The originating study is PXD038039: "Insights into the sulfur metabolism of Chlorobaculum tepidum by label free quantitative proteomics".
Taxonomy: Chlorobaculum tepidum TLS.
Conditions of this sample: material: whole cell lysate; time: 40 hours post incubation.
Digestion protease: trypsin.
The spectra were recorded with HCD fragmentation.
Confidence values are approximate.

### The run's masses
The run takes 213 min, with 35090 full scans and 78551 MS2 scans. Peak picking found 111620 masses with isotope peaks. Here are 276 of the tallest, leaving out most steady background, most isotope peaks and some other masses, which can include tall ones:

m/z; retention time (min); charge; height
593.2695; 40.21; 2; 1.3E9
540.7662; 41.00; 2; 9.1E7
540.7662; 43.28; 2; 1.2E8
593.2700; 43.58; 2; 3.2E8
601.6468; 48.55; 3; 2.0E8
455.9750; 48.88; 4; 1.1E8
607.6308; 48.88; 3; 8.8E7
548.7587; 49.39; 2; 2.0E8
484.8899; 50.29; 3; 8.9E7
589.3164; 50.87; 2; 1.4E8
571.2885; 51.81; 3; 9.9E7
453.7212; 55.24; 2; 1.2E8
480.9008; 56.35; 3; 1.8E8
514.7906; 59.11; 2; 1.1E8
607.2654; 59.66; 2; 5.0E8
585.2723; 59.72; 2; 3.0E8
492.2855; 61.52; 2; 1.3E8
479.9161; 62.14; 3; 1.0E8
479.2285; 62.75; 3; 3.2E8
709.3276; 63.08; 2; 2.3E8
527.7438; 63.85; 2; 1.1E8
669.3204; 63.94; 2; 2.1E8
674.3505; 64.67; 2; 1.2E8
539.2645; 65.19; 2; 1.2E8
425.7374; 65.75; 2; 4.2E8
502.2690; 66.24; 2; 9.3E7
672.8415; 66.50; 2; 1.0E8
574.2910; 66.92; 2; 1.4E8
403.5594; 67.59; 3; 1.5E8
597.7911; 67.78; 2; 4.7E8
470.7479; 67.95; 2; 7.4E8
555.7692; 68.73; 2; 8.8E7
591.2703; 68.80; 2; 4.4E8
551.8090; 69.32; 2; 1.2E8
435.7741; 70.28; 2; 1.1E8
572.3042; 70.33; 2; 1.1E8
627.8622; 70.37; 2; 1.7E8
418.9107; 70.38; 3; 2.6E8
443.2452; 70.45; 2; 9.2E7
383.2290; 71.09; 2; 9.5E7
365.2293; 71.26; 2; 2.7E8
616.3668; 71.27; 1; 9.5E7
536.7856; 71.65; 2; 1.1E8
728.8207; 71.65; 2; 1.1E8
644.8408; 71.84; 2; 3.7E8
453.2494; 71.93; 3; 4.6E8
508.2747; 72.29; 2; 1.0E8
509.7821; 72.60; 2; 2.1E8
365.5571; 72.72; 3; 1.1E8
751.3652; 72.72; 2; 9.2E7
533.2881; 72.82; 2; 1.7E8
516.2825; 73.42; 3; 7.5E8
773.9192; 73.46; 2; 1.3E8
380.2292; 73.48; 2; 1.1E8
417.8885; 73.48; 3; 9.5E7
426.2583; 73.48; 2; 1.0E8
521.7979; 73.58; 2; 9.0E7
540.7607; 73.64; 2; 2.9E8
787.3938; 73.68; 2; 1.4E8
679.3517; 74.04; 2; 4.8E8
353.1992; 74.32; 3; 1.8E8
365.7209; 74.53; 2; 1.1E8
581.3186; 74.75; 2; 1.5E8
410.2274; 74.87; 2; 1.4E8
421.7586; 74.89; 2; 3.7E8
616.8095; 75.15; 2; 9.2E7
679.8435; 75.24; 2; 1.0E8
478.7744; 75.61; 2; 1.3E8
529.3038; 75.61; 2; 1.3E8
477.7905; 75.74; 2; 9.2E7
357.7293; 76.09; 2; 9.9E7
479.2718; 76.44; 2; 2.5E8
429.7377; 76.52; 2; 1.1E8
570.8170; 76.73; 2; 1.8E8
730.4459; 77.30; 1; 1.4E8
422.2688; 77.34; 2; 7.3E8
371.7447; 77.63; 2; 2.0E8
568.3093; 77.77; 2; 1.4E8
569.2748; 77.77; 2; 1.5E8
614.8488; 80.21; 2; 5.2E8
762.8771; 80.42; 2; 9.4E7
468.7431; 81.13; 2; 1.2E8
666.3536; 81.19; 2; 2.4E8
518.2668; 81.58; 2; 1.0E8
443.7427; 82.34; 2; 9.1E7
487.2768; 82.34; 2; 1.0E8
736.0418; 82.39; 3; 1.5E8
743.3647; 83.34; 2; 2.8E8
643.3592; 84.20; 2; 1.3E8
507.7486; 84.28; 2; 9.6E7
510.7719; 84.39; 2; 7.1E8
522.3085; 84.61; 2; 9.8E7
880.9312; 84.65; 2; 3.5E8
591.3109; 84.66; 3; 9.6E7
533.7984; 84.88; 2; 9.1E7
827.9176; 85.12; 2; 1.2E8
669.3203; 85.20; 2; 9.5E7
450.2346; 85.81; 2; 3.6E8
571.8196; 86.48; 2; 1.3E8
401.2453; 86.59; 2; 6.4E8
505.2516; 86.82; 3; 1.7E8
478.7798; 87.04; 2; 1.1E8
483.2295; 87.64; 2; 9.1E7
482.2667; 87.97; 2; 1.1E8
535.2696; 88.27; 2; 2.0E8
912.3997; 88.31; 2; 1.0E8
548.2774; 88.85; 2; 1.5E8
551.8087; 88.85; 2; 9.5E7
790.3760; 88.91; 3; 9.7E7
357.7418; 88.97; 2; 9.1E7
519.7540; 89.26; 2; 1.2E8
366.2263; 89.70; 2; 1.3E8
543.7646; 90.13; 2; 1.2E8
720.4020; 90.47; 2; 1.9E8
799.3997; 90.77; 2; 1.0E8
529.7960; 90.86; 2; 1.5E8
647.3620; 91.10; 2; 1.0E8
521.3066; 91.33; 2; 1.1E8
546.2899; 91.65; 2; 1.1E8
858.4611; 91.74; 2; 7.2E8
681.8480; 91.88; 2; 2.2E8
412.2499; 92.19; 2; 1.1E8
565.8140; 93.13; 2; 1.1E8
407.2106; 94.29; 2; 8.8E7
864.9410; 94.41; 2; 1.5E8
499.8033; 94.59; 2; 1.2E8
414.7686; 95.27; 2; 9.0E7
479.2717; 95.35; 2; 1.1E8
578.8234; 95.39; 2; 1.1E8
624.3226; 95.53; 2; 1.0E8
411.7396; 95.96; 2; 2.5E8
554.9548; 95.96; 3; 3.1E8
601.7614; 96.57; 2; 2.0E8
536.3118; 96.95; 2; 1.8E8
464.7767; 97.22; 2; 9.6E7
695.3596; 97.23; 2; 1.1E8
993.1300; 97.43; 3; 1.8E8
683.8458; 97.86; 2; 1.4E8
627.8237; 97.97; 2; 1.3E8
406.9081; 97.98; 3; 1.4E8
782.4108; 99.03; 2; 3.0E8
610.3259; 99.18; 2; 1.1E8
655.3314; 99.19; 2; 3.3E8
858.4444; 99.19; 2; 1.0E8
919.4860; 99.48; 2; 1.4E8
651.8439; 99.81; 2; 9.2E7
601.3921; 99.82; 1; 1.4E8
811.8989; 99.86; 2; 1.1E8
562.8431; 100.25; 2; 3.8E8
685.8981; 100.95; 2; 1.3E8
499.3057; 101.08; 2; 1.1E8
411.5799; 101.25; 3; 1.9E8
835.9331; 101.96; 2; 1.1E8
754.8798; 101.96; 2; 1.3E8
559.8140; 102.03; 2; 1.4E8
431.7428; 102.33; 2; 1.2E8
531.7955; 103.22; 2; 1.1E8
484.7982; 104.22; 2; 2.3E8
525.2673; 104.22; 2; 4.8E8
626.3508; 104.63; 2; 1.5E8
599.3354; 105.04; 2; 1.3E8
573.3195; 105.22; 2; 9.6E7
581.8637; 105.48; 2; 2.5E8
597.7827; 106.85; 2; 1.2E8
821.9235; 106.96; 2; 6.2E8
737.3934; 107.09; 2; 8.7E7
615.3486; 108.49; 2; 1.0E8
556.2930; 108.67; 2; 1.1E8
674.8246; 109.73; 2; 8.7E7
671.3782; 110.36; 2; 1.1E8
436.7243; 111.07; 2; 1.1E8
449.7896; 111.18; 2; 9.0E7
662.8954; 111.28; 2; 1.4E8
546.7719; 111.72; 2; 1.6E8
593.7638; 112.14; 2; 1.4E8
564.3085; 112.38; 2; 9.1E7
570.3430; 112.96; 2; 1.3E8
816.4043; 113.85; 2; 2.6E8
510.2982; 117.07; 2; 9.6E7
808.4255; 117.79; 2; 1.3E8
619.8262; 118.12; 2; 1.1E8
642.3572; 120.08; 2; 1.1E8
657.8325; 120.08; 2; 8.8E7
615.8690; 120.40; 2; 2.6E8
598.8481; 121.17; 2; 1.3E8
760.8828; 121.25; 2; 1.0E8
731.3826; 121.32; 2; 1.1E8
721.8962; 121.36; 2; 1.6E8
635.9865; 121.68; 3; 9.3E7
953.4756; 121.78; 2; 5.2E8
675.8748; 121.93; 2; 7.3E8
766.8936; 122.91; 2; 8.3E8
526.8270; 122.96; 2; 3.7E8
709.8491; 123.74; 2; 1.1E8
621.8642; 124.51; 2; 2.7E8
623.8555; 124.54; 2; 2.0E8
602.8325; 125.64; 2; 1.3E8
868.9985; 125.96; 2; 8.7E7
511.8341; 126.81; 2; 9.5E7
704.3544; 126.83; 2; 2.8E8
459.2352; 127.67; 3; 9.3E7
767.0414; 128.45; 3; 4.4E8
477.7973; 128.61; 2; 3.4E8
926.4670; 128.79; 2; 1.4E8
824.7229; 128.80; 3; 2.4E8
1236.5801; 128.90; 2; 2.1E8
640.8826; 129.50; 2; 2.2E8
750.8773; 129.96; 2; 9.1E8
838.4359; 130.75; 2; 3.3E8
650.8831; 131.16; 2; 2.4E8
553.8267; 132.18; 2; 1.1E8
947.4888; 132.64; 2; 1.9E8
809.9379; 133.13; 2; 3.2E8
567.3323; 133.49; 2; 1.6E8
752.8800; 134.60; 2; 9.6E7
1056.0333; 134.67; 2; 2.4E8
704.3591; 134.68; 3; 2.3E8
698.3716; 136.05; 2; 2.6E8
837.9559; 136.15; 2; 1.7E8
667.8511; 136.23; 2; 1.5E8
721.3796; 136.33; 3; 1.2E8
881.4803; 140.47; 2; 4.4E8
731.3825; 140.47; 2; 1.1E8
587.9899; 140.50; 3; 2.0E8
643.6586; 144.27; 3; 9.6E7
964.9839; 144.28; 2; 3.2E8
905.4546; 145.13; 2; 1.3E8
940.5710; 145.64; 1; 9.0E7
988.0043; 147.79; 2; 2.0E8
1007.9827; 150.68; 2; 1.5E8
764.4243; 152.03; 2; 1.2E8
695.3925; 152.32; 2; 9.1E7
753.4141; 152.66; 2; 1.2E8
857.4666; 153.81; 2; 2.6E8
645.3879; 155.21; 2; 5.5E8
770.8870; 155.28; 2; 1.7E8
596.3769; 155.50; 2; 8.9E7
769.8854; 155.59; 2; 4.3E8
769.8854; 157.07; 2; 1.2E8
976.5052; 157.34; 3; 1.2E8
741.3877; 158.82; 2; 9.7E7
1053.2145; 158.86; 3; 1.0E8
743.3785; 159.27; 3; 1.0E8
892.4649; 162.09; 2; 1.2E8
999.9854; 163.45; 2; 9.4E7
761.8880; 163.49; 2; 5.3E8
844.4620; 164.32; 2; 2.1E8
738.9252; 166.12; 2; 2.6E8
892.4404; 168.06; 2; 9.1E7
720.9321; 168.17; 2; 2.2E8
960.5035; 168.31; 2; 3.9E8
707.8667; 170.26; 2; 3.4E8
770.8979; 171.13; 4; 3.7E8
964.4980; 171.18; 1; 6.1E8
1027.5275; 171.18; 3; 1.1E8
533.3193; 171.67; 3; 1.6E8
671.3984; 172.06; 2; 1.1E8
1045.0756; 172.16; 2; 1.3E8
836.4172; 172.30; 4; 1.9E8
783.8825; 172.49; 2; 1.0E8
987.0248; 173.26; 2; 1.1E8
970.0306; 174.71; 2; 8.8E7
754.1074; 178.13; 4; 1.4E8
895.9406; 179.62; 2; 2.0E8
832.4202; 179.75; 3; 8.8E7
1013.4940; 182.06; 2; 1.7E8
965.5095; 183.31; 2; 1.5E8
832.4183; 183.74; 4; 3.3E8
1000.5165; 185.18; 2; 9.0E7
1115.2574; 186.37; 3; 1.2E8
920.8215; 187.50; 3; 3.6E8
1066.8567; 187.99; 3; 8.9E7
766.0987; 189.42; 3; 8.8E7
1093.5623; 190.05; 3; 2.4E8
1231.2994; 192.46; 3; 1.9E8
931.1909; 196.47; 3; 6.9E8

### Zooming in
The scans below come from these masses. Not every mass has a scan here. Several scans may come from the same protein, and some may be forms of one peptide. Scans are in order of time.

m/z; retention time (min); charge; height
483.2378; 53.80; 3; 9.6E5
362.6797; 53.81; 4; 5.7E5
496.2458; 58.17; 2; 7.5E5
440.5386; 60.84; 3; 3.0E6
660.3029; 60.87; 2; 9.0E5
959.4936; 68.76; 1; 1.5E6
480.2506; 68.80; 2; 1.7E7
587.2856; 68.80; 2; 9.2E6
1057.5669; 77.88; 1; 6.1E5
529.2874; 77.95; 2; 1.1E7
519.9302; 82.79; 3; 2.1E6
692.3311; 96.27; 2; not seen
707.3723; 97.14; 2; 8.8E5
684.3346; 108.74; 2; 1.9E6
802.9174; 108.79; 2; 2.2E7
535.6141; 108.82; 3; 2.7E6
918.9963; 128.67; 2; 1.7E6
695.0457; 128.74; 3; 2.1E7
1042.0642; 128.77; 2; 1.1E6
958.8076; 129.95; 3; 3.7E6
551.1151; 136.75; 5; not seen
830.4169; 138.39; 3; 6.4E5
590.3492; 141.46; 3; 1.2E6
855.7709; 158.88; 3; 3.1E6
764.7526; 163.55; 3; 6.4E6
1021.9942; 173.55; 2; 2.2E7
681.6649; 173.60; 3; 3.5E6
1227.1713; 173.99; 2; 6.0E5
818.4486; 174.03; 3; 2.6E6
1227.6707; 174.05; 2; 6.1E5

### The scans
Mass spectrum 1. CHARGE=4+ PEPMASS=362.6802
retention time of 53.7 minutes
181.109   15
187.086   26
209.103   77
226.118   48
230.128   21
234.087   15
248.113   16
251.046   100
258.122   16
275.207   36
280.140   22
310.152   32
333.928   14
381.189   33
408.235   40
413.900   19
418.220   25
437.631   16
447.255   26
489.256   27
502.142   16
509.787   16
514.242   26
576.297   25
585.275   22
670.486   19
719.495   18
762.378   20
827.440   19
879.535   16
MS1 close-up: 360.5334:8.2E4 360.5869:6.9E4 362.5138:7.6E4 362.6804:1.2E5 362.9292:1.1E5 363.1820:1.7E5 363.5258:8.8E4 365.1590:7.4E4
Fragment annotation:
| m/z | ion |
|---|---|
| 275.21 | y2 |
| 447.26 | y4 |
| 576.30 | y5 |
| 762.38 | y6 |
| 310.15 | b3 |
| 381.19 | b4 |
| 280.14 | y5-17(2+) |
Peptide call: TAHAYAAWEGDKK [near certain, 99%]

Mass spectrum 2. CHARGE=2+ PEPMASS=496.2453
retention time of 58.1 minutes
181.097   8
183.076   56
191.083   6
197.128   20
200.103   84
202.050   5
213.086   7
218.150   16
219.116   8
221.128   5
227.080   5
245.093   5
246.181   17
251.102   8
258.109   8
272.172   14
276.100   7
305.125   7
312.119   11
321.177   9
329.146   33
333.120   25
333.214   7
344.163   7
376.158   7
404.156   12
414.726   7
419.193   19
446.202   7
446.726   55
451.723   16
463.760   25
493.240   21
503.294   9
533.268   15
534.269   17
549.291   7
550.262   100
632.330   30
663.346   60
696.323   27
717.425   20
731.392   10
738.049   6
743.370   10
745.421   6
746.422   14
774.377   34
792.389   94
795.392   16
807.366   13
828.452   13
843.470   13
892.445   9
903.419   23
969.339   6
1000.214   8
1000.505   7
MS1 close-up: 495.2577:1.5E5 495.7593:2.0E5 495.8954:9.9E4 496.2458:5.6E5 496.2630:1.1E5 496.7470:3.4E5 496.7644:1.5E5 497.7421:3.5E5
Fragment annotation:
| m/z | ion |
|---|---|
| 218.15 | y2 |
| 493.24 | y4 |
| 550.26 | y5 |
| 663.35 | y6 |
| 792.39 | y7 |
| 200.10 | b2 |
| 329.15 | b3 |
| 419.19 | y3-17 |
| 774.38 | y7-18 |
| 903.42 | y8-17 |
| 451.72 | y8-18(2+) |
| 183.08 | b2-17 |
| 312.12 | b3-17 |
| 258.11 | QE internal |
| 276.10 | GW(+31.99) internal |
| 333.12 | GGW(+31.99) internal |
| 404.16 | GGW(+31.99)A internal |
| 446.20 | LGGW(+31.99) internal |
Peptide call: AQELGGW(+31.99)AK [very likely, 90%]

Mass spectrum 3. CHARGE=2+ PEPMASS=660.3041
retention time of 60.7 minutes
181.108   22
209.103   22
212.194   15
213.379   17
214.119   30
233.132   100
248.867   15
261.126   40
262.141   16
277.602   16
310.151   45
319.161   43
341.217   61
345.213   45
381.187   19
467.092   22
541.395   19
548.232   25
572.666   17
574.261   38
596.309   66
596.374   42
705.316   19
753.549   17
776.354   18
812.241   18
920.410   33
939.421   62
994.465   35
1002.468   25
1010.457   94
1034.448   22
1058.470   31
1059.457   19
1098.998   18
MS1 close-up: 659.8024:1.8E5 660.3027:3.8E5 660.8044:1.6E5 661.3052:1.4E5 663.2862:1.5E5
Against scan 1, this peptide measures about 128.10 Da lighter. Shared peaks include that scan's b3 and b4. Moved by the same mass: scan 1's y4 to 319.16 (y3 here).
Fragment annotation:
| m/z | ion |
|---|---|
| 262.14 | y2 |
| 319.16 | y3 |
| 705.32 | y6 |
| 776.35 | y7 |
| 939.42 | y8 |
| 1010.46 | y9 |
| 574.26 | y10(2+) |
| 310.15 | b3 |
| 381.19 | b4 |
| 1058.47 | b10 |
Peptide call: TAHAYAAWEGDK [near certain, 99%]

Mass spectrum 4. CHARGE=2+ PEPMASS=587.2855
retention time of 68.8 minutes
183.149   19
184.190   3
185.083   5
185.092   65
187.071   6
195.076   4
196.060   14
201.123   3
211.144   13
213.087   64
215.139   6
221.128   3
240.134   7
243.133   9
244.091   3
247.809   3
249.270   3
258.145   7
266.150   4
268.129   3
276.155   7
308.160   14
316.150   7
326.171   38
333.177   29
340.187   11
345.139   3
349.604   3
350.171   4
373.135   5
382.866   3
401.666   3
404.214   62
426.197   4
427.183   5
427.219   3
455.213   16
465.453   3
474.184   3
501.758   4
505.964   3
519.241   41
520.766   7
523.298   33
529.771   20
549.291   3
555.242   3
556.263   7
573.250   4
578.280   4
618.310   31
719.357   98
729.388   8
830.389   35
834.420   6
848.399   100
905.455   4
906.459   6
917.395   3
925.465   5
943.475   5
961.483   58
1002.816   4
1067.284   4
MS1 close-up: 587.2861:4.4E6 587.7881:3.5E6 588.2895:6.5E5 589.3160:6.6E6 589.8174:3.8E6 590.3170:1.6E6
Fragment annotation:
| m/z | ion |
|---|---|
| 276.16 | y2 |
| 333.18 | y3 |
| 404.21 | y4 |
| 519.24 | y5 |
| 618.31 | y6 |
| 719.36 | y7 |
| 848.40 | y8 |
| 961.48 | y9 |
| 529.77 | y10(2+) |
| 213.09 | b2 |
| 326.17 | b3 |
| 455.21 | b4 |
| 556.26 | b5 |
| 258.15 | y2-18 |
| 316.15 | y3-17 |
| 830.39 | y8-18 |
| 943.48 | y9-18 |
| 520.77 | y10-18(2+) |
| 195.08 | b2-18 |
| 308.16 | b3-18 |
| 185.09 | a2 |
| 427.22 | a4 |
| 578.28 | precursor-18(2+) |
| 183.15 | PL-28 internal |
| 187.07 | DA internal |
| 201.12 | TV internal |
| 211.14 | PL internal |
| 215.14 | LE-28 internal |
| 243.13 | LE internal |
| 244.09 | DAG internal |
| 340.19 | PLE internal |
| 373.14 | DAGE internal |
Peptide call: DPLETVDAGEK [near certain, 99%]

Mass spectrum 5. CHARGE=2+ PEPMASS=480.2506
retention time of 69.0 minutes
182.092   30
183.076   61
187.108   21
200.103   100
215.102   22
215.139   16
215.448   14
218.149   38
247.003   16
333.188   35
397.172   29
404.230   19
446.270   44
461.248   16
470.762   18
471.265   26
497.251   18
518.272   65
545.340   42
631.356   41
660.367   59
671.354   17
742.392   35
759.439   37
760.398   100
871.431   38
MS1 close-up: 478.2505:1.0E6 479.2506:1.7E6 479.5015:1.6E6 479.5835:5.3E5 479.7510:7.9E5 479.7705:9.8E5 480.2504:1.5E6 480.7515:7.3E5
Against scan 2, this peptide measures about 31.99 Da lighter. Recurring here: scan 2's b2 and y2. Shifted by that mass: that scan's y4 to 461.25, y5 to 518.27, y6 to 631.36, y7 to 760.40.
Fragment annotation:
| m/z | ion |
|---|---|
| 218.15 | y2 |
| 404.23 | y3 |
| 461.25 | y4 |
| 518.27 | y5 |
| 631.36 | y6 |
| 760.40 | y7 |
| 200.10 | b2 |
| 742.39 | y7-18 |
| 871.43 | y8-17 |
| 182.09 | b2-18 |
| 183.08 | b2-17 |
Peptide call: AQELGGWAK [near certain, 99%]

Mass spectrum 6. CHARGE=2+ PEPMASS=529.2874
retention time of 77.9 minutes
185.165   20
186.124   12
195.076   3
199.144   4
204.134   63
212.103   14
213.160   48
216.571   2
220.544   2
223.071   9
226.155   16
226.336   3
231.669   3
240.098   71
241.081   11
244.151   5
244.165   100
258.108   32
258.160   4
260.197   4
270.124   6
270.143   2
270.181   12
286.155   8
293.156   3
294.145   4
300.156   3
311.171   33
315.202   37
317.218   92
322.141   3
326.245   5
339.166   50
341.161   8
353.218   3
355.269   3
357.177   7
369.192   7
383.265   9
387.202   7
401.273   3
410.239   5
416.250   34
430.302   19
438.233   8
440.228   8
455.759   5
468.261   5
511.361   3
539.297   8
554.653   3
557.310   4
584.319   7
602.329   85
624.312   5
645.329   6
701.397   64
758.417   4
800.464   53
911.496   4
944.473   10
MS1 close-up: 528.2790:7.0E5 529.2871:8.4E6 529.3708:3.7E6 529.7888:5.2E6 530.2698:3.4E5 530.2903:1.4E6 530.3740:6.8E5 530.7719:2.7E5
Fragment annotation:
| m/z | ion |
|---|---|
| 244.17 | y2 |
| 315.20 | y3 |
| 416.25 | y4 |
| 602.33 | y5 |
| 701.40 | y6 |
| 800.46 | y7 |
| 258.11 | b2 |
| 357.18 | b3 |
| 226.16 | y2-18 |
| 584.32 | y5-18 |
| 293.16 | y5-17(2+) |
| 911.50 | y8-17 |
| 455.76 | y8-18(2+) |
| 240.10 | b2-18 |
| 241.08 | b2-17 |
| 339.17 | b3-18 |
| 438.23 | b4-18 |
| 624.31 | b5-18 |
| 199.14 | VV internal |
| 258.16 | VW-28 internal |
| 270.14 | TAP internal |
| 286.16 | VW internal |
| 369.19 | VWT-18 internal |
| 387.20 | VWT internal |
Peptide call: EQVVWTAPK [near certain, 99%]

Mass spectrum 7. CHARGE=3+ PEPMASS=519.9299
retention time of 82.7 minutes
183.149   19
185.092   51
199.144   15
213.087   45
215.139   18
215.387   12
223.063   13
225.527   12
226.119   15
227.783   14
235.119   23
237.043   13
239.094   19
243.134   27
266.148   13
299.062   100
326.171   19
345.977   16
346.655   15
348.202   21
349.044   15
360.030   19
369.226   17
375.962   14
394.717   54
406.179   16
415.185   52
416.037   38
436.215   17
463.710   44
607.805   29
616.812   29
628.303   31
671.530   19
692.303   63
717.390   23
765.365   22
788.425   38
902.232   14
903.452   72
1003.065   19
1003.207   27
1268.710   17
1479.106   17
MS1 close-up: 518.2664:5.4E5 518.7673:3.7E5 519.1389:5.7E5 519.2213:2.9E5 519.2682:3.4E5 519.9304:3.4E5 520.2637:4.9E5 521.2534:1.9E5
Against scan 4, this peptide measures about 384.21 Da heavier. The peaks in common include scan 4's b2 and b3. Moved by the same mass: scan 4's y3 to 717.39 (y6 here), y4 to 788.43 (y7 here), y5 to 903.45 (y8 here).
Fragment annotation:
| m/z | ion |
|---|---|
| 717.39 | y6 |
| 788.43 | y7 |
| 394.72 | y7(2+) |
| 903.45 | y8 |
| 616.81 | y11(2+) |
| 213.09 | b2 |
| 326.17 | b3 |
| 607.81 | y11-18(2+) |
| 185.09 | a2 |
Peptide call: DPLETVDAGEKIDR [very likely, 90%]

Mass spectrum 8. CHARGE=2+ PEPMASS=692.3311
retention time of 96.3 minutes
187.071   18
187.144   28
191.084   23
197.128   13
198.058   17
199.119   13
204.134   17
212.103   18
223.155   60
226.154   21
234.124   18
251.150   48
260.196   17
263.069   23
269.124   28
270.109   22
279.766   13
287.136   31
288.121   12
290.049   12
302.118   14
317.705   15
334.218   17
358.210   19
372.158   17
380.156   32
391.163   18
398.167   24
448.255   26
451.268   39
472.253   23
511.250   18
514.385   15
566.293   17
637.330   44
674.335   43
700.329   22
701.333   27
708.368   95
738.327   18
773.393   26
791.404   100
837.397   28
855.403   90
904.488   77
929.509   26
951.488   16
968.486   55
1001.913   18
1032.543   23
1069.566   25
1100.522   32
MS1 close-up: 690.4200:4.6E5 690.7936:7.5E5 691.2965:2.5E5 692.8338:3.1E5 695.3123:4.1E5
Fragment annotation:
| m/z | ion |
|---|---|
| 451.27 | y3 |
| 566.29 | y4 |
| 637.33 | y5 |
| 708.37 | y6 |
| 855.40 | y7 |
| 968.49 | y8 |
| 187.07 | b2 |
| 288.12 | b3 |
| 791.40 | y7-64 |
| 837.40 | y7-18 |
| 904.49 | y8-64 |
| 1032.54 | y9-64 |
| 270.11 | b3-18 |
| 398.17 | b4-18 |
| 511.25 | b5-18 |
| 269.12 | GTQ-18 internal |
| 287.14 | GTQ internal |
Peptide call: EGTQLM(+15.99)AADYLR [near certain, 99%]

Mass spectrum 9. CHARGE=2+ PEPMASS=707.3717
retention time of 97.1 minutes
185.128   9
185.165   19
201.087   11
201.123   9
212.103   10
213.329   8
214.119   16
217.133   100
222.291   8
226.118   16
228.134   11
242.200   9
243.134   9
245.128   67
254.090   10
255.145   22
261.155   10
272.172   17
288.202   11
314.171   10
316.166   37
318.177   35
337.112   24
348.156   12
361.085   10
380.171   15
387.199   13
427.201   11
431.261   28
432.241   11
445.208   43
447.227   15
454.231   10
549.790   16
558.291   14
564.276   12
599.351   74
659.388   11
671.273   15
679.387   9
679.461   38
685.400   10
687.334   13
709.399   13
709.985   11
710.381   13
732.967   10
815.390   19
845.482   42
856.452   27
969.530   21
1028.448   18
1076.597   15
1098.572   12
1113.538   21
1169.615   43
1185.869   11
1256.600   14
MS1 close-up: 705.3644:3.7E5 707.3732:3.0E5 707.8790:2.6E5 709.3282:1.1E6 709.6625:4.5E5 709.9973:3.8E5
Fragment annotation:
| m/z | ion |
|---|---|
| 261.16 | y2 |
| 318.18 | y3 |
| 431.26 | y4 |
| 599.35 | y6 |
| 856.45 | y8 |
| 969.53 | y9 |
| 1098.57 | y10 |
| 549.79 | y10(2+) |
| 1169.62 | y11 |
| 245.13 | b2 |
| 316.17 | b3 |
| 445.21 | b4 |
| 558.29 | b5 |
| 687.33 | b6 |
| 815.39 | b7 |
| 710.38 | y7-17 |
| 427.20 | b4-18 |
| 217.13 | a2 |
| 185.13 | AI internal |
| 201.09 | AE internal |
| 226.12 | QP internal |
| 243.13 | EI internal |
| 314.17 | AEI internal |
| 348.16 | FAE internal |
Peptide call: PFAEIEQPAIGNK [near certain, 99%]

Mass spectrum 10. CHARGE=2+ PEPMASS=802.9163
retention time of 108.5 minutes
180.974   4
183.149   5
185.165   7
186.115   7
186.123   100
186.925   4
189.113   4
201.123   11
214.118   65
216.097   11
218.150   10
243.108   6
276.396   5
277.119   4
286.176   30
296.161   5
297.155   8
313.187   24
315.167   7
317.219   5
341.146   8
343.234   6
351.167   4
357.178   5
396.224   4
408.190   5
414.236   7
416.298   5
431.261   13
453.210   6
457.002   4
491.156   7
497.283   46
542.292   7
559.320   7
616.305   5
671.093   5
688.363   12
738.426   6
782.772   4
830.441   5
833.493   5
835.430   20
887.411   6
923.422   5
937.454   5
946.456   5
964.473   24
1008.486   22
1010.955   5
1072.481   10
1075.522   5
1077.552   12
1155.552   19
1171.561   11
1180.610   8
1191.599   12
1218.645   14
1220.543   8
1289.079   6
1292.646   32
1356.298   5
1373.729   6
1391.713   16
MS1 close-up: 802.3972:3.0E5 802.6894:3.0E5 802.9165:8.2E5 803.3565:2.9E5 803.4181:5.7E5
Fragment annotation:
| m/z | ion |
|---|---|
| 218.15 | y2 |
| 317.22 | y3 |
| 431.26 | y4 |
| 559.32 | y5 |
| 688.36 | y6 |
| 835.43 | y7 |
| 964.47 | y8 |
| 1077.55 | y9 |
| 1191.60 | y10 |
| 1292.65 | y11 |
| 1391.71 | y12 |
| 214.12 | b2 |
| 313.19 | b3 |
| 414.24 | b4 |
| 201.12 | y2-17 |
| 542.29 | y5-17 |
| 946.46 | y8-18 |
| 296.16 | b3-17 |
| 396.22 | b4-18 |
| 186.12 | a2 |
| 216.10 | TN internal |
| 243.11 | QN internal |
| 277.12 | EF internal |
| 297.16 | VTN-18 internal |
| 315.17 | VTN internal |
| 357.18 | NLE internal |
Peptide call: NVVTNLEFEQNVAK [near certain, 99%]

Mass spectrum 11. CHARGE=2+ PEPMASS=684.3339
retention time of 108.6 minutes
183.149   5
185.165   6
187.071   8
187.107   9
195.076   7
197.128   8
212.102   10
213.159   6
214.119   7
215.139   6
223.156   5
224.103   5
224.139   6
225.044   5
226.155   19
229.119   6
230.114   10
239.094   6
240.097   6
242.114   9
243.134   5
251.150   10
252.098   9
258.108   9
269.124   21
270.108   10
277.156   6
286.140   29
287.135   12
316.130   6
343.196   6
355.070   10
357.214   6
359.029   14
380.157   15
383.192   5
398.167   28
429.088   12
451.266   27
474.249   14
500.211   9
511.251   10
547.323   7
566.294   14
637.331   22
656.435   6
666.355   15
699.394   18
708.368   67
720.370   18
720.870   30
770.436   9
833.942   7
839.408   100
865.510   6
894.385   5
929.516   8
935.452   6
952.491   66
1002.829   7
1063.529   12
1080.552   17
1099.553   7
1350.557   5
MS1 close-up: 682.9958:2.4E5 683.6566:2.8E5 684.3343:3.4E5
Compared with scan 8, the neutral mass is about 15.99 Da lighter. Shared peaks include that scan's b2, y3, y4, y5 and y6. Moved by the same mass: scan 8's y7 to 839.41, y8 to 952.49.
Fragment annotation:
| m/z | ion |
|---|---|
| 451.27 | y3 |
| 566.29 | y4 |
| 637.33 | y5 |
| 708.37 | y6 |
| 839.41 | y7 |
| 952.49 | y8 |
| 1080.55 | y9 |
| 187.07 | b2 |
| 1063.53 | y9-17 |
| 270.11 | b3-18 |
| 398.17 | b4-18 |
| 511.25 | b5-18 |
| 212.10 | TQ-18 internal |
| 230.11 | TQ internal |
| 258.11 | AAD internal |
| 269.12 | GTQ-18 internal |
| 277.16 | YL internal |
| 287.14 | GTQ internal |
| 343.20 | TQL internal |
Peptide call: EGTQLMAADYLR [near certain, 99%]

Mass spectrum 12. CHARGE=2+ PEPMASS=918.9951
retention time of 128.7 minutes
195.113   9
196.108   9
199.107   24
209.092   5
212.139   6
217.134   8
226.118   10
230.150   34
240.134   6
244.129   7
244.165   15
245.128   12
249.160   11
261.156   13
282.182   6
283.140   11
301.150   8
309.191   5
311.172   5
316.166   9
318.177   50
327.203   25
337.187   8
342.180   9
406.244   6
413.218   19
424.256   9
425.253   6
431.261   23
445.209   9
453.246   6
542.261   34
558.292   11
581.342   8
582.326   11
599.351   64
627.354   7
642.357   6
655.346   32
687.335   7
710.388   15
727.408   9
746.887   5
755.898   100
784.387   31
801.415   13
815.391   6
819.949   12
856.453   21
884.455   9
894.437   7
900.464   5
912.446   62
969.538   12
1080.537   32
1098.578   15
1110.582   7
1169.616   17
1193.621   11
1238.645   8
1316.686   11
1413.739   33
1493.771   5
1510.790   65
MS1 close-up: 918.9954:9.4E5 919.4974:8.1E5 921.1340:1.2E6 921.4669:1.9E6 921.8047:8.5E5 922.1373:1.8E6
Relative to scan 9, the neutral mass is about 423.25 Da heavier. Shared peaks include that scan's y2, y3, y4, y6, y8, y9, y10 and y11. Shifted by that mass: scan 9's b6 to 1110.58 (b10 here), b7 to 1238.65 (b11 here).
Fragment annotation:
| m/z | ion |
|---|---|
| 261.16 | y2 |
| 318.18 | y3 |
| 431.26 | y4 |
| 599.35 | y6 |
| 727.41 | y7 |
| 856.45 | y8 |
| 969.54 | y9 |
| 1098.58 | y10 |
| 1169.62 | y11 |
| 1316.69 | y12 |
| 1413.74 | y13 |
| 1510.79 | y14 |
| 755.90 | y14(2+) |
| 819.95 | y15(2+) |
| 199.11 | b2 |
| 327.20 | b3 |
| 424.26 | b4 |
| 1110.58 | b10 |
| 1238.65 | b11 |
| 244.13 | y2-17 |
| 301.15 | y3-17 |
| 582.33 | y6-17 |
| 710.39 | y7-17 |
| 1493.77 | y14-17 |
| 746.89 | y14-18(2+) |
| 309.19 | b3-18 |
| 406.24 | b4-18 |
| 195.11 | PP internal |
| 212.14 | TK-18 internal |
| 217.13 | PF-28 internal |
| 226.12 | QP internal |
| 230.15 | TK internal |
| 245.13 | PF internal |
| 282.18 | PAI internal |
| 316.17 | PFA internal |
| 342.18 | PPF internal |
| 413.22 | PPFA internal |
| 445.21 | PFAE internal |
| 453.25 | PAIGN internal |
| 542.26 | PPFAE internal |
| 558.29 | PFAEI internal |
| 655.35 | PPFAEI internal |
| 687.34 | PFAEIE internal |
Peptide call: PTKPPFAEIEQPAIGNK [near certain, 99%]

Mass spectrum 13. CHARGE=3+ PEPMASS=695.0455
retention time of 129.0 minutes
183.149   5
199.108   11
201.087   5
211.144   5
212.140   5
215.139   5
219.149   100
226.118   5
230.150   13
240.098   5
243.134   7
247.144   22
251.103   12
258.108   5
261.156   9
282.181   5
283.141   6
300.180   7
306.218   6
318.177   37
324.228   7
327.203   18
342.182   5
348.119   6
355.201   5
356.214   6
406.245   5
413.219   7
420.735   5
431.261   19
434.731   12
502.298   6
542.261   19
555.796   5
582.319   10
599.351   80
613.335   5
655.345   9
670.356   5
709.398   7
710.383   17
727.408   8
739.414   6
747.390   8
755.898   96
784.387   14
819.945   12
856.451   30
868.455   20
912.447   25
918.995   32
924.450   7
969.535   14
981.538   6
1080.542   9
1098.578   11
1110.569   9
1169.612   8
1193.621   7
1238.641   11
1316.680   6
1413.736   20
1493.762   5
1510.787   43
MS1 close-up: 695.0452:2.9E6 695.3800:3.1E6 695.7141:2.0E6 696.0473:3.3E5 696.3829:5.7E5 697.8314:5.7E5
Compared with scan 12, this peptide measures about 246.14 Da heavier. The peaks in common include that scan's y9, y10, y11, y12, y13, y14, y14(2+) and y15(2+).
Fragment annotation:
| m/z | ion |
|---|---|
| 261.16 | y2 |
| 318.18 | y3 |
| 431.26 | y4 |
| 502.30 | y5 |
| 599.35 | y6 |
| 300.18 | y6(2+) |
| 727.41 | y7 |
| 856.45 | y8 |
| 969.54 | y9 |
| 1098.58 | y10 |
| 1169.61 | y11 |
| 1316.68 | y12 |
| 1413.74 | y13 |
| 1510.79 | y14 |
| 755.90 | y14(2+) |
| 819.95 | y15(2+) |
| 919.00 | y17(2+) |
| 247.14 | b2 |
| 582.32 | y6-17 |
| 710.38 | y7-17 |
| 1493.76 | y14-17 |
| 747.39 | y14-17(2+) |
| 670.36 | b12-17(2+) |
| 219.15 | a2 |
| 199.11 | PT internal |
| 201.09 | AE internal |
| 212.14 | TK-18 internal |
| 215.14 | EI-28 internal |
| 226.12 | QP internal |
| 230.15 | TK internal |
| 240.10 | EQ-18 internal |
| 243.13 | EI internal |
| 258.11 | EQ internal |
| 282.18 | PAI internal |
| 327.20 | PTK internal |
| 342.18 | PPF internal |
| 413.22 | PPFA internal |
| 542.26 | PPFAE internal |
| 655.35 | PPFAEI internal |
Peptide call: VFPTKPPFAEIEQPAIGNK [near certain, 99%]

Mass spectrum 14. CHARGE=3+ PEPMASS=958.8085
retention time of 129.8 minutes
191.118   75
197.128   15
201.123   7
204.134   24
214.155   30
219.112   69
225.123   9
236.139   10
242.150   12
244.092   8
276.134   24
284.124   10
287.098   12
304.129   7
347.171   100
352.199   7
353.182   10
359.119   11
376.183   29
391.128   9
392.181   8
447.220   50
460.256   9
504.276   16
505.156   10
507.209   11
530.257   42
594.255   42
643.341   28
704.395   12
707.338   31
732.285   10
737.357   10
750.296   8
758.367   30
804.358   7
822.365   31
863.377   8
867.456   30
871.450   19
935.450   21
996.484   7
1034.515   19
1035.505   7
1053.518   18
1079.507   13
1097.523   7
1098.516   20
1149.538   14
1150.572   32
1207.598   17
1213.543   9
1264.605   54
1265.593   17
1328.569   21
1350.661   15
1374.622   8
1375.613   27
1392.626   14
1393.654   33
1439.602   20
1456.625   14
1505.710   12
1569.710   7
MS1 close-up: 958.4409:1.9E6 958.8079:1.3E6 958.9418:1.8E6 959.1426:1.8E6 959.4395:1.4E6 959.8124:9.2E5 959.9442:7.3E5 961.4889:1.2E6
Fragment annotation:
| m/z | ion |
|---|---|
| 504.28 | y4 |
| 704.40 | y6 |
| 867.46 | y7 |
| 1053.52 | y9 |
| 1150.57 | y10 |
| 1207.60 | y11 |
| 1264.61 | y12 |
| 1393.65 | y13 |
| 287.10 | b3 |
| 737.36 | b7 |
| 996.48 | b10 |
| 1097.52 | b11 |
| 1350.66 | b27(2+) |
| 1035.51 | y9-18 |
| 1079.51 | b11-18 |
| 244.09 | EGG internal |
| 284.12 | PGE internal |
Peptide call: DGNITVHTGTTIASIEGGPGEYTVTIDR [very likely, 90%]
Another precursor seems to contribute: AFQIQDDYLDIM(+15.99)AGDGK (2+, m/z 958.44): y2 204.13, b2 219.11, b3 347.17, y4 376.18, y5 447.22, b4 460.26, y6 594.26, y7 707.34, y8 822.37, y9 935.45, y10 1098.52, y11 1213.54, y12 1328.57, y13 1456.63, y14 1569.71

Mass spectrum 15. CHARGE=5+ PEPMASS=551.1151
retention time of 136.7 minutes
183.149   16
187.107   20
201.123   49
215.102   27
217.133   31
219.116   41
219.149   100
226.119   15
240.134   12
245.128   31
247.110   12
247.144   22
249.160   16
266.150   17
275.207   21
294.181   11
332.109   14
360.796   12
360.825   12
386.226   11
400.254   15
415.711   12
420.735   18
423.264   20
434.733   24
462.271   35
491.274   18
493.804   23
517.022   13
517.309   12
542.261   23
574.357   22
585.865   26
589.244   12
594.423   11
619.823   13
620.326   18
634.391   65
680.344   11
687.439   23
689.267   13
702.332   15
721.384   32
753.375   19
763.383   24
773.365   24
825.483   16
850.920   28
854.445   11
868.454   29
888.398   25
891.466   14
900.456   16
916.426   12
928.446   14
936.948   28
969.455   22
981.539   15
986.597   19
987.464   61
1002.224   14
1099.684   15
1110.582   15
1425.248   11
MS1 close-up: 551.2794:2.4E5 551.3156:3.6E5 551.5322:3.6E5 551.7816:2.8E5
Compared with scan 13, the neutral mass is about 668.42 Da heavier. The peaks in common include that scan's b2. Moved by the same mass, divided by the ion's charge: that scan's y3 to 986.60 (y9 here), y4 to 1099.68 (y10 here), y6(2+) to 634.39 (y12(2+) here).
Fragment annotation:
| m/z | ion |
|---|---|
| 275.21 | y2 |
| 574.36 | y5 |
| 687.44 | y6 |
| 986.60 | y9 |
| 493.80 | y9(2+) |
| 1099.68 | y10 |
| 585.87 | y11(2+) |
| 634.39 | y12(2+) |
| 423.26 | y12(3+) |
| 247.14 | b2 |
| 219.15 | a2 |
| 542.26 | PPFAE internal |
Peptide call: VFPTKPPFAEIEQPAIGNKIEAVKK [very likely, 90%]

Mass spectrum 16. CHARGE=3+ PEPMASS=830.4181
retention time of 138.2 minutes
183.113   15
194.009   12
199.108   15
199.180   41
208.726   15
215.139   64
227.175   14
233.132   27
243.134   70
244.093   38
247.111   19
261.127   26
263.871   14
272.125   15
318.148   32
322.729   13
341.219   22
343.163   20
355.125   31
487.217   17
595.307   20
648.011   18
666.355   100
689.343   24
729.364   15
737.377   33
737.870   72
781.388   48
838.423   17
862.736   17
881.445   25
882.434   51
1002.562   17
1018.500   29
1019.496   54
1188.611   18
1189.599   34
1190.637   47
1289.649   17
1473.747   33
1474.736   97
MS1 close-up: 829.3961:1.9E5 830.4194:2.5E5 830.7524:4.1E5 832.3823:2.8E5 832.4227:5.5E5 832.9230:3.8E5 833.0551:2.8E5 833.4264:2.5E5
Fragment annotation: none
Peptide call: no confident match

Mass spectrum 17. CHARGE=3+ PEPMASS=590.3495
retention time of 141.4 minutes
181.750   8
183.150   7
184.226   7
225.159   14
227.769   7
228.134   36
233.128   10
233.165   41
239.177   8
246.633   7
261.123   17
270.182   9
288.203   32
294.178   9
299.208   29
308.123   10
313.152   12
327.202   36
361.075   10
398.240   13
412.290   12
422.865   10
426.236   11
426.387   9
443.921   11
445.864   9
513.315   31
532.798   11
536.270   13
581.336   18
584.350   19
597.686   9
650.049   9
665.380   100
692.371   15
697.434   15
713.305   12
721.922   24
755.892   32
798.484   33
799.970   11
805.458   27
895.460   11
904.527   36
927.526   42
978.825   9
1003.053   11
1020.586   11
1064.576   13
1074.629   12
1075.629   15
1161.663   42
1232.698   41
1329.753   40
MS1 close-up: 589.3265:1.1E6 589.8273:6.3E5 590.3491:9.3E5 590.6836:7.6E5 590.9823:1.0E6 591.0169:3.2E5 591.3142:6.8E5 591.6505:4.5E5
Fragment annotation:
| m/z | ion |
|---|---|
| 536.27 | y4 |
| 692.37 | y5 |
| 805.46 | y6 |
| 904.53 | y7 |
| 1074.63 | y9 |
| 1161.66 | y10 |
| 581.34 | y10(2+) |
| 1232.70 | y11 |
| 1329.75 | y12 |
| 665.38 | y12(2+) |
| 721.92 | y13(2+) |
| 799.97 | y15(2+) |
| 228.13 | b3 |
| 327.20 | b4 |
| 299.21 | a4 |
| 584.35 | precursor-18(3+) |
| 270.18 | IGV internal |
| 313.15 | PASG internal |
| 426.24 | PASGL internal |
| 1075.63 | y9+i |
Peptide call: GIGVIPASGLVLRPEYK [near certain, 99%]
Another precursor seems to contribute: FLPYWHETIAPQIR (3+, m/z 590.98): y2 288.20, y4 513.32, y6 697.43, y7 798.48, y8 927.53

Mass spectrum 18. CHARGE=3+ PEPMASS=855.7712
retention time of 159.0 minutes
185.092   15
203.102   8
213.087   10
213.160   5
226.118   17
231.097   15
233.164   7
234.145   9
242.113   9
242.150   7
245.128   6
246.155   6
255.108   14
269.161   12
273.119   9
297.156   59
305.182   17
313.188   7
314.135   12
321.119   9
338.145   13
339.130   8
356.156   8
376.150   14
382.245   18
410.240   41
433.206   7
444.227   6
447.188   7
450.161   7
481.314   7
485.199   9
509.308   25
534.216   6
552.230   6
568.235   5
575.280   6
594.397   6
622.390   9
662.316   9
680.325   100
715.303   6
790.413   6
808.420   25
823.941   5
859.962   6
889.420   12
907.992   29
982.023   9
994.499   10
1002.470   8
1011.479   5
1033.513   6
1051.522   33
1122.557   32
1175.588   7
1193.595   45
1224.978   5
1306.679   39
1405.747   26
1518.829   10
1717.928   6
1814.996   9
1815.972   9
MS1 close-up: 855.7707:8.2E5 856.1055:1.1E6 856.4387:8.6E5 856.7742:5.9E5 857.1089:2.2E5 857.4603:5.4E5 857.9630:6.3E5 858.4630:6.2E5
Fragment annotation:
| m/z | ion |
|---|---|
| 234.15 | y2 |
| 305.18 | y3 |
| 680.33 | y6 |
| 808.42 | y7 |
| 994.50 | y8 |
| 1051.52 | y9 |
| 1122.56 | y10 |
| 1193.60 | y11 |
| 1306.68 | y12 |
| 1405.75 | y13 |
| 1518.83 | y14 |
| 823.94 | y16(2+) |
| 1717.93 | y17 |
| 907.99 | y18(2+) |
| 273.12 | b3 |
| 662.32 | y6-18 |
| 790.41 | y7-18 |
| 1033.51 | y9-18 |
| 1175.59 | y11-18 |
| 255.11 | b3-18 |
| 356.16 | b4-18 |
| 485.20 | b5-18 |
| 185.09 | TT-18 internal |
| 203.10 | TT internal |
| 213.09 | TE-18 internal |
| 213.16 | IV internal |
| 226.12 | PAG internal |
| 231.10 | TE internal |
| 242.15 | GAI internal |
| 245.13 | FP internal |
| 297.16 | PAGA internal |
| 313.19 | AGAI internal |
| 376.15 | PYD internal |
| 410.24 | PAGAI internal |
| 447.19 | PYDA internal |
| 509.31 | PAGAIV internal |
| 534.22 | PYDAS internal |
Peptide call: NGTTETFPAGAIVLAAGWKPYDASK [near certain, 99%]

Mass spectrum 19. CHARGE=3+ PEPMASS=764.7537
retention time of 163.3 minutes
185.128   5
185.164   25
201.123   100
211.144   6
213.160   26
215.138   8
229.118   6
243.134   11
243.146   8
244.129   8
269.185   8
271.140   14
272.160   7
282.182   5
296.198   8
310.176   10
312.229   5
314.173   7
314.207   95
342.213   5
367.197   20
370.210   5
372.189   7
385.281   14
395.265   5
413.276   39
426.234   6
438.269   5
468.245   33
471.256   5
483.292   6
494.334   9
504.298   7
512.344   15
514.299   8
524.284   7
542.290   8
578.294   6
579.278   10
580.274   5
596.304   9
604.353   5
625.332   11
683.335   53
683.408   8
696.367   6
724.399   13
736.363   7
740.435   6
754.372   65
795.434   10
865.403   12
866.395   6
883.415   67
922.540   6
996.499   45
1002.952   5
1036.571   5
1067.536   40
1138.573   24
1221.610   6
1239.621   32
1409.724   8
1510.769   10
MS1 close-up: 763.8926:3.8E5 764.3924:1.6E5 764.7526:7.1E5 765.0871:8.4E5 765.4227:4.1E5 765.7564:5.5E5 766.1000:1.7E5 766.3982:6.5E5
Fragment annotation:
| m/z | ion |
|---|---|
| 310.18 | y2 |
| 367.20 | y3 |
| 468.25 | y4 |
| 596.30 | y5 |
| 683.34 | y6 |
| 754.37 | y7 |
| 883.42 | y8 |
| 996.50 | y9 |
| 1067.54 | y10 |
| 1138.57 | y11 |
| 1239.62 | y12 |
| 1409.72 | y14 |
| 1510.77 | y15 |
| 201.12 | b2 |
| 314.21 | b3 |
| 413.28 | b4 |
| 512.34 | b5 |
| 683.41 | b8 |
| 578.29 | y5-18 |
| 579.28 | y5-17 |
| 736.36 | y7-18 |
| 865.40 | y8-18 |
| 866.40 | y8-17 |
| 1221.61 | y12-18 |
| 696.37 | y14-18(2+) |
| 296.20 | b3-18 |
| 395.27 | b4-18 |
| 494.33 | b5-18 |
| 922.54 | b11-18 |
| 385.28 | a4 |
| 185.13 | AL internal |
| 185.16 | VL-28 internal |
| 213.16 | VL internal |
| 215.14 | LT internal |
| 243.13 | LE internal |
| 244.13 | TAA internal |
| 271.14 | VGGG internal |
| 272.16 | TGL internal |
| 312.23 | VLV internal |
| 314.17 | ALE internal |
Peptide call: TVLVVGGGVTGLTAALEASQTGYK [near certain, 99%]

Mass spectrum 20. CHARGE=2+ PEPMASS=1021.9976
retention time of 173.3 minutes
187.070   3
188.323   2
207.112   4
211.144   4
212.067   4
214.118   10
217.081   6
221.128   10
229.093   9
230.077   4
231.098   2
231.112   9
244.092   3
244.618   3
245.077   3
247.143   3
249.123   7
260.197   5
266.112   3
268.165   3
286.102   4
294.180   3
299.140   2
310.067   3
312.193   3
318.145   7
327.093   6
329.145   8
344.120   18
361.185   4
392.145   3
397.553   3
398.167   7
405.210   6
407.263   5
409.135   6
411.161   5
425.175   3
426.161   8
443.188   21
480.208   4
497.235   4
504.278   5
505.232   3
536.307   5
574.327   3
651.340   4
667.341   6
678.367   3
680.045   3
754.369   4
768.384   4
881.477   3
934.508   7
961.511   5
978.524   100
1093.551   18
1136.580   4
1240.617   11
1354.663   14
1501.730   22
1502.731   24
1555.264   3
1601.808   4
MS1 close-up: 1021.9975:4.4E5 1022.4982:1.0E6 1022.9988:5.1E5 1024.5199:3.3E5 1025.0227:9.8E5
Fragment annotation:
| m/z | ion |
|---|---|
| 405.21 | y3 |
| 504.28 | y4 |
| 667.34 | y5 |
| 768.38 | y6 |
| 881.48 | y7 |
| 978.52 | y8 |
| 1093.55 | y9 |
| 1240.62 | y10 |
| 1354.66 | y11 |
| 1501.73 | y12 |
| 214.12 | b2 |
| 443.19 | b4 |
| 425.18 | b4-18 |
| 426.16 | b4-17 |
| 211.14 | PL internal |
| 229.09 | NN internal |
| 230.08 | ND internal |
| 231.10 | TE internal |
| 247.14 | VF internal |
| 294.18 | PLT-18 internal |
| 312.19 | PLT internal |
| 329.15 | NDV internal |
| 344.12 | NND internal |
| 361.19 | VFN internal |
| 1502.73 | y12+i |
Peptide call: VNNDVFNFDPLTYVTER [near certain, 99%]

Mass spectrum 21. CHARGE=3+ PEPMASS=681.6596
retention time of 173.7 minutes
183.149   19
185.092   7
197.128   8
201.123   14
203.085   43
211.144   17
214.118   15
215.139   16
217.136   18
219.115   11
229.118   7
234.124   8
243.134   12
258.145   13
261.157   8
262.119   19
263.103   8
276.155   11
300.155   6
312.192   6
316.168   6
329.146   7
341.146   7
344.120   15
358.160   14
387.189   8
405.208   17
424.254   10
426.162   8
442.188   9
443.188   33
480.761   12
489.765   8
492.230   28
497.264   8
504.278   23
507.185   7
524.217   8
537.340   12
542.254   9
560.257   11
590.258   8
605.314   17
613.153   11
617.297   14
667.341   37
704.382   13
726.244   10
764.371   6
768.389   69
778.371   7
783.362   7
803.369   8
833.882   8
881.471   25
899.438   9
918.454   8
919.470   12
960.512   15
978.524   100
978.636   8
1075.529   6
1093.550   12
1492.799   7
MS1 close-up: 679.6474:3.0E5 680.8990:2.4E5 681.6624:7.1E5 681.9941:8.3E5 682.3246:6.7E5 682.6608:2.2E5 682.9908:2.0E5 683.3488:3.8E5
Same neutral mass as scan 20, in a different charge state and at about the same time. The peaks in common include that scan's b4, y3, y4, y5, y6, y7, y8 and y9.
Fragment annotation:
| m/z | ion |
|---|---|
| 405.21 | y3 |
| 504.28 | y4 |
| 667.34 | y5 |
| 768.39 | y6 |
| 881.47 | y7 |
| 978.52 | y8 |
| 489.77 | y8(2+) |
| 1093.55 | y9 |
| 214.12 | b2 |
| 443.19 | b4 |
| 542.25 | b5 |
| 803.37 | b7 |
| 960.51 | y8-18 |
| 480.76 | y8-18(2+) |
| 426.16 | b4-17 |
| 183.15 | PL-28 internal |
| 197.13 | LT-18 internal |
| 201.12 | VT internal |
| 211.14 | PL internal |
| 215.14 | LT internal |
| 234.12 | FN-28 internal |
| 262.12 | FN internal |
| 263.10 | FD internal |
| 312.19 | PLT internal |
| 329.15 | NDV internal |
| 344.12 | NND internal |
| 524.22 | FNFD internal |
Peptide call: VNNDVFNFDPLTYVTER [very likely, 90%]

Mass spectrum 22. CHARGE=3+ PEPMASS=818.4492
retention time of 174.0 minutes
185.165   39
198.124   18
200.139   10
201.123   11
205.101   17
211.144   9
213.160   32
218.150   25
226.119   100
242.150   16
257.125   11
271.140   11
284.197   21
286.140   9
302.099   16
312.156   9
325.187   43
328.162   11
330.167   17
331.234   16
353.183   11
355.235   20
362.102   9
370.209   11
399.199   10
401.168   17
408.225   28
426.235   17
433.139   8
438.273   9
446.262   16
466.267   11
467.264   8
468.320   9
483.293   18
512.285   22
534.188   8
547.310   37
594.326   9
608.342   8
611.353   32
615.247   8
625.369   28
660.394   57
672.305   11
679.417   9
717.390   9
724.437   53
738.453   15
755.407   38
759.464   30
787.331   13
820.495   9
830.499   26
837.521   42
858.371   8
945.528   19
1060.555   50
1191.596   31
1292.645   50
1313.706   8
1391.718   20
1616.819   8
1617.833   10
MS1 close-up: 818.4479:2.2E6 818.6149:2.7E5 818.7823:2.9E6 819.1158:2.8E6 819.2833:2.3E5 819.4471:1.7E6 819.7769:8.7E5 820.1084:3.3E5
Fragment annotation:
| m/z | ion |
|---|---|
| 218.15 | y2 |
| 331.23 | y3 |
| 446.26 | y4 |
| 547.31 | y5 |
| 660.39 | y6 |
| 759.46 | y7 |
| 830.50 | y8 |
| 945.53 | y9 |
| 1060.56 | y10 |
| 1191.60 | y11 |
| 1292.65 | y12 |
| 1391.72 | y13 |
| 1616.82 | y15 |
| 213.16 | b2 |
| 284.20 | b3 |
| 355.24 | b4 |
| 483.29 | b5 |
| 611.35 | b6 |
| 724.44 | b7 |
| 837.52 | b8 |
| 200.14 | y2-18 |
| 201.12 | y2-17 |
| 466.27 | b5-17 |
| 594.33 | b6-17 |
| 820.50 | b8-17 |
| 185.17 | a2 |
| 198.12 | PQ-28 internal |
| 211.14 | LP internal |
| 226.12 | PQ internal |
| 242.15 | QL internal |
| 257.13 | QQ internal |
| 271.14 | AAQ internal |
| 286.14 | DAV internal |
| 302.10 | DDA internal |
| 312.16 | LTD-18 internal |
| 325.19 | PQV internal |
| 328.16 | AQQ internal |
| 330.17 | LTD internal |
| 362.10 | MDD internal |
| 370.21 | QQL internal |
| 399.20 | AAQQ internal |
| 401.17 | DDAV internal |
| 426.24 | PQVT internal |
| 433.14 | MDDA internal |
| 438.27 | LPQV internal |
| 672.31 | PQVTMD internal |
| 1617.83 | y15+i |
Peptide call: IVAAQQLLPQVTMDDAVLTDIAK [near certain, 99%]

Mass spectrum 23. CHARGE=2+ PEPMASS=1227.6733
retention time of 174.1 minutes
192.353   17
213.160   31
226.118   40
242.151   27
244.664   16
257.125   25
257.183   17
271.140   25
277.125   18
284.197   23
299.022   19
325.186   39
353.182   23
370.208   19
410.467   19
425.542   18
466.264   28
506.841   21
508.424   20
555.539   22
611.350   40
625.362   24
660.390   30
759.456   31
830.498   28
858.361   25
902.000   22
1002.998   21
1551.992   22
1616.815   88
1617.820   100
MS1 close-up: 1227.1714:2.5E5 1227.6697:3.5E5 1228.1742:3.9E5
Fragment annotation:
| m/z | ion |
|---|---|
| 660.39 | y6 |
| 759.46 | y7 |
| 830.50 | y8 |
| 1616.82 | y15 |
| 213.16 | b2 |
| 284.20 | b3 |
| 611.35 | b6 |
| 466.26 | b5-17 |
| 242.15 | VAA internal |
| 271.14 | AAQ internal |
| 325.19 | PQV internal |
| 370.21 | QQL internal |
| 1617.82 | y15+i |
Peptide call: IVAAQQLLPQVTMDDAVLTDIAK selected as M+1 [very likely, 90%]

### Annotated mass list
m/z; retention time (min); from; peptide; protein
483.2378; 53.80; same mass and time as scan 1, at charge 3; TAHAYAAWEGDKK; bchI
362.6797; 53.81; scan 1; TAHAYAAWEGDKK; bchI
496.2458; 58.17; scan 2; AQELGGW(+31.99)AK; Heterodisulfide reductase, subunit A/hydrogenase, delta subunit, putative (Q8KE25)
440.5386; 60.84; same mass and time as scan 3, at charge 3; TAHAYAAWEGDK; bchI
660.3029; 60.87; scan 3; TAHAYAAWEGDK; bchI
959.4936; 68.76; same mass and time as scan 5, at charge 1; AQELGGWAK; Heterodisulfide reductase, subunit A/hydrogenase, delta subunit, putative (Q8KE25)
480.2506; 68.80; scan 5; AQELGGWAK; Heterodisulfide reductase, subunit A/hydrogenase, delta subunit, putative (Q8KE25)
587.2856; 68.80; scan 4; DPLETVDAGEK; bchI
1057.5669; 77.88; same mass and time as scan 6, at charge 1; EQVVWTAPK; Heterodisulfide reductase, subunit A/hydrogenase, delta subunit, putative (Q8KE25)
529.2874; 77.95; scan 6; EQVVWTAPK; Heterodisulfide reductase, subunit A/hydrogenase, delta subunit, putative (Q8KE25)
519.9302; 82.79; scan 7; DPLETVDAGEKIDR; bchI
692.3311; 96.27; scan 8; EGTQLM(+15.99)AADYLR; Heterodisulfide reductase, subunit A/hydrogenase, delta subunit, putative (Q8KE25)
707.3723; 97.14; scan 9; PFAEIEQPAIGNK; Heterodisulfide reductase, subunit A/hydrogenase, delta subunit, putative (Q8KE25)
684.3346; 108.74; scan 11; EGTQLMAADYLR; Heterodisulfide reductase, subunit A/hydrogenase, delta subunit, putative (Q8KE25)
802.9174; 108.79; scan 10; NVVTNLEFEQNVAK; Heterodisulfide reductase, subunit A/hydrogenase, delta subunit, putative (Q8KE25)
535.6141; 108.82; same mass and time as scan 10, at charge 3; NVVTNLEFEQNVAK; Heterodisulfide reductase, subunit A/hydrogenase, delta subunit, putative (Q8KE25)
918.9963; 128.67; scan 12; PTKPPFAEIEQPAIGNK; Heterodisulfide reductase, subunit A/hydrogenase, delta subunit, putative (Q8KE25)
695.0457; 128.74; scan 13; VFPTKPPFAEIEQPAIGNK; Heterodisulfide reductase, subunit A/hydrogenase, delta subunit, putative (Q8KE25)
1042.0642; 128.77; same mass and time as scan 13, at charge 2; VFPTKPPFAEIEQPAIGNK; Heterodisulfide reductase, subunit A/hydrogenase, delta subunit, putative (Q8KE25)
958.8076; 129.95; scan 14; DGNITVHTGTTIASIEGGPGEYTVTIDR; Heterodisulfide reductase, subunit A/hydrogenase, delta subunit, putative (Q8KE25)
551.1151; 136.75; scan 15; VFPTKPPFAEIEQPAIGNKIEAVKK; Heterodisulfide reductase, subunit A/hydrogenase, delta subunit, putative (Q8KE25)
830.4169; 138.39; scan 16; unlabelled; -
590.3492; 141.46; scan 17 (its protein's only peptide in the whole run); GIGVIPASGLVLRPEYK; hypD (rests on one peptide)
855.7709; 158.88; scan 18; NGTTETFPAGAIVLAAGWKPYDASK; Heterodisulfide reductase, subunit A/hydrogenase, delta subunit, putative (Q8KE25)
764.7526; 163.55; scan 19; TVLVVGGGVTGLTAALEASQTGYK; Heterodisulfide reductase, subunit A/hydrogenase, delta subunit, putative (Q8KE25)
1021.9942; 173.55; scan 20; VNNDVFNFDPLTYVTER; Heterodisulfide reductase, subunit A/hydrogenase, delta subunit, putative (Q8KE25)
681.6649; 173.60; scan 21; VNNDVFNFDPLTYVTER; Heterodisulfide reductase, subunit A/hydrogenase, delta subunit, putative (Q8KE25)
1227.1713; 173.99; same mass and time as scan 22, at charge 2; IVAAQQLLPQVTMDDAVLTDIAK; bchI
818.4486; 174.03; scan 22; IVAAQQLLPQVTMDDAVLTDIAK; bchI
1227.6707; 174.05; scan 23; IVAAQQLLPQVTMDDAVLTDIAK selected as M+1; bchI

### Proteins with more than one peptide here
- Scans 1, 3, 4, 7, 22 and 23: 5 peptides of Magnesium-chelatase 38 kDa subunit (bchI, Q93SW1). These scans cover residues 292-314, 333-345 and 366-379 of its 392 residues.
- Scans 2, 5, 6, 8, 9, 10, 11, 12, 13, 14, 15, 18, 19, 20 and 21: 12 peptides of Heterodisulfide reductase, subunit A/hydrogenase, delta subunit, putative (CT0867, Q8KE25). These scans cover residues 75-91, 96-104, 110-121, 143-166, 173-181, 186-263 and 274-287 of its 750 residues.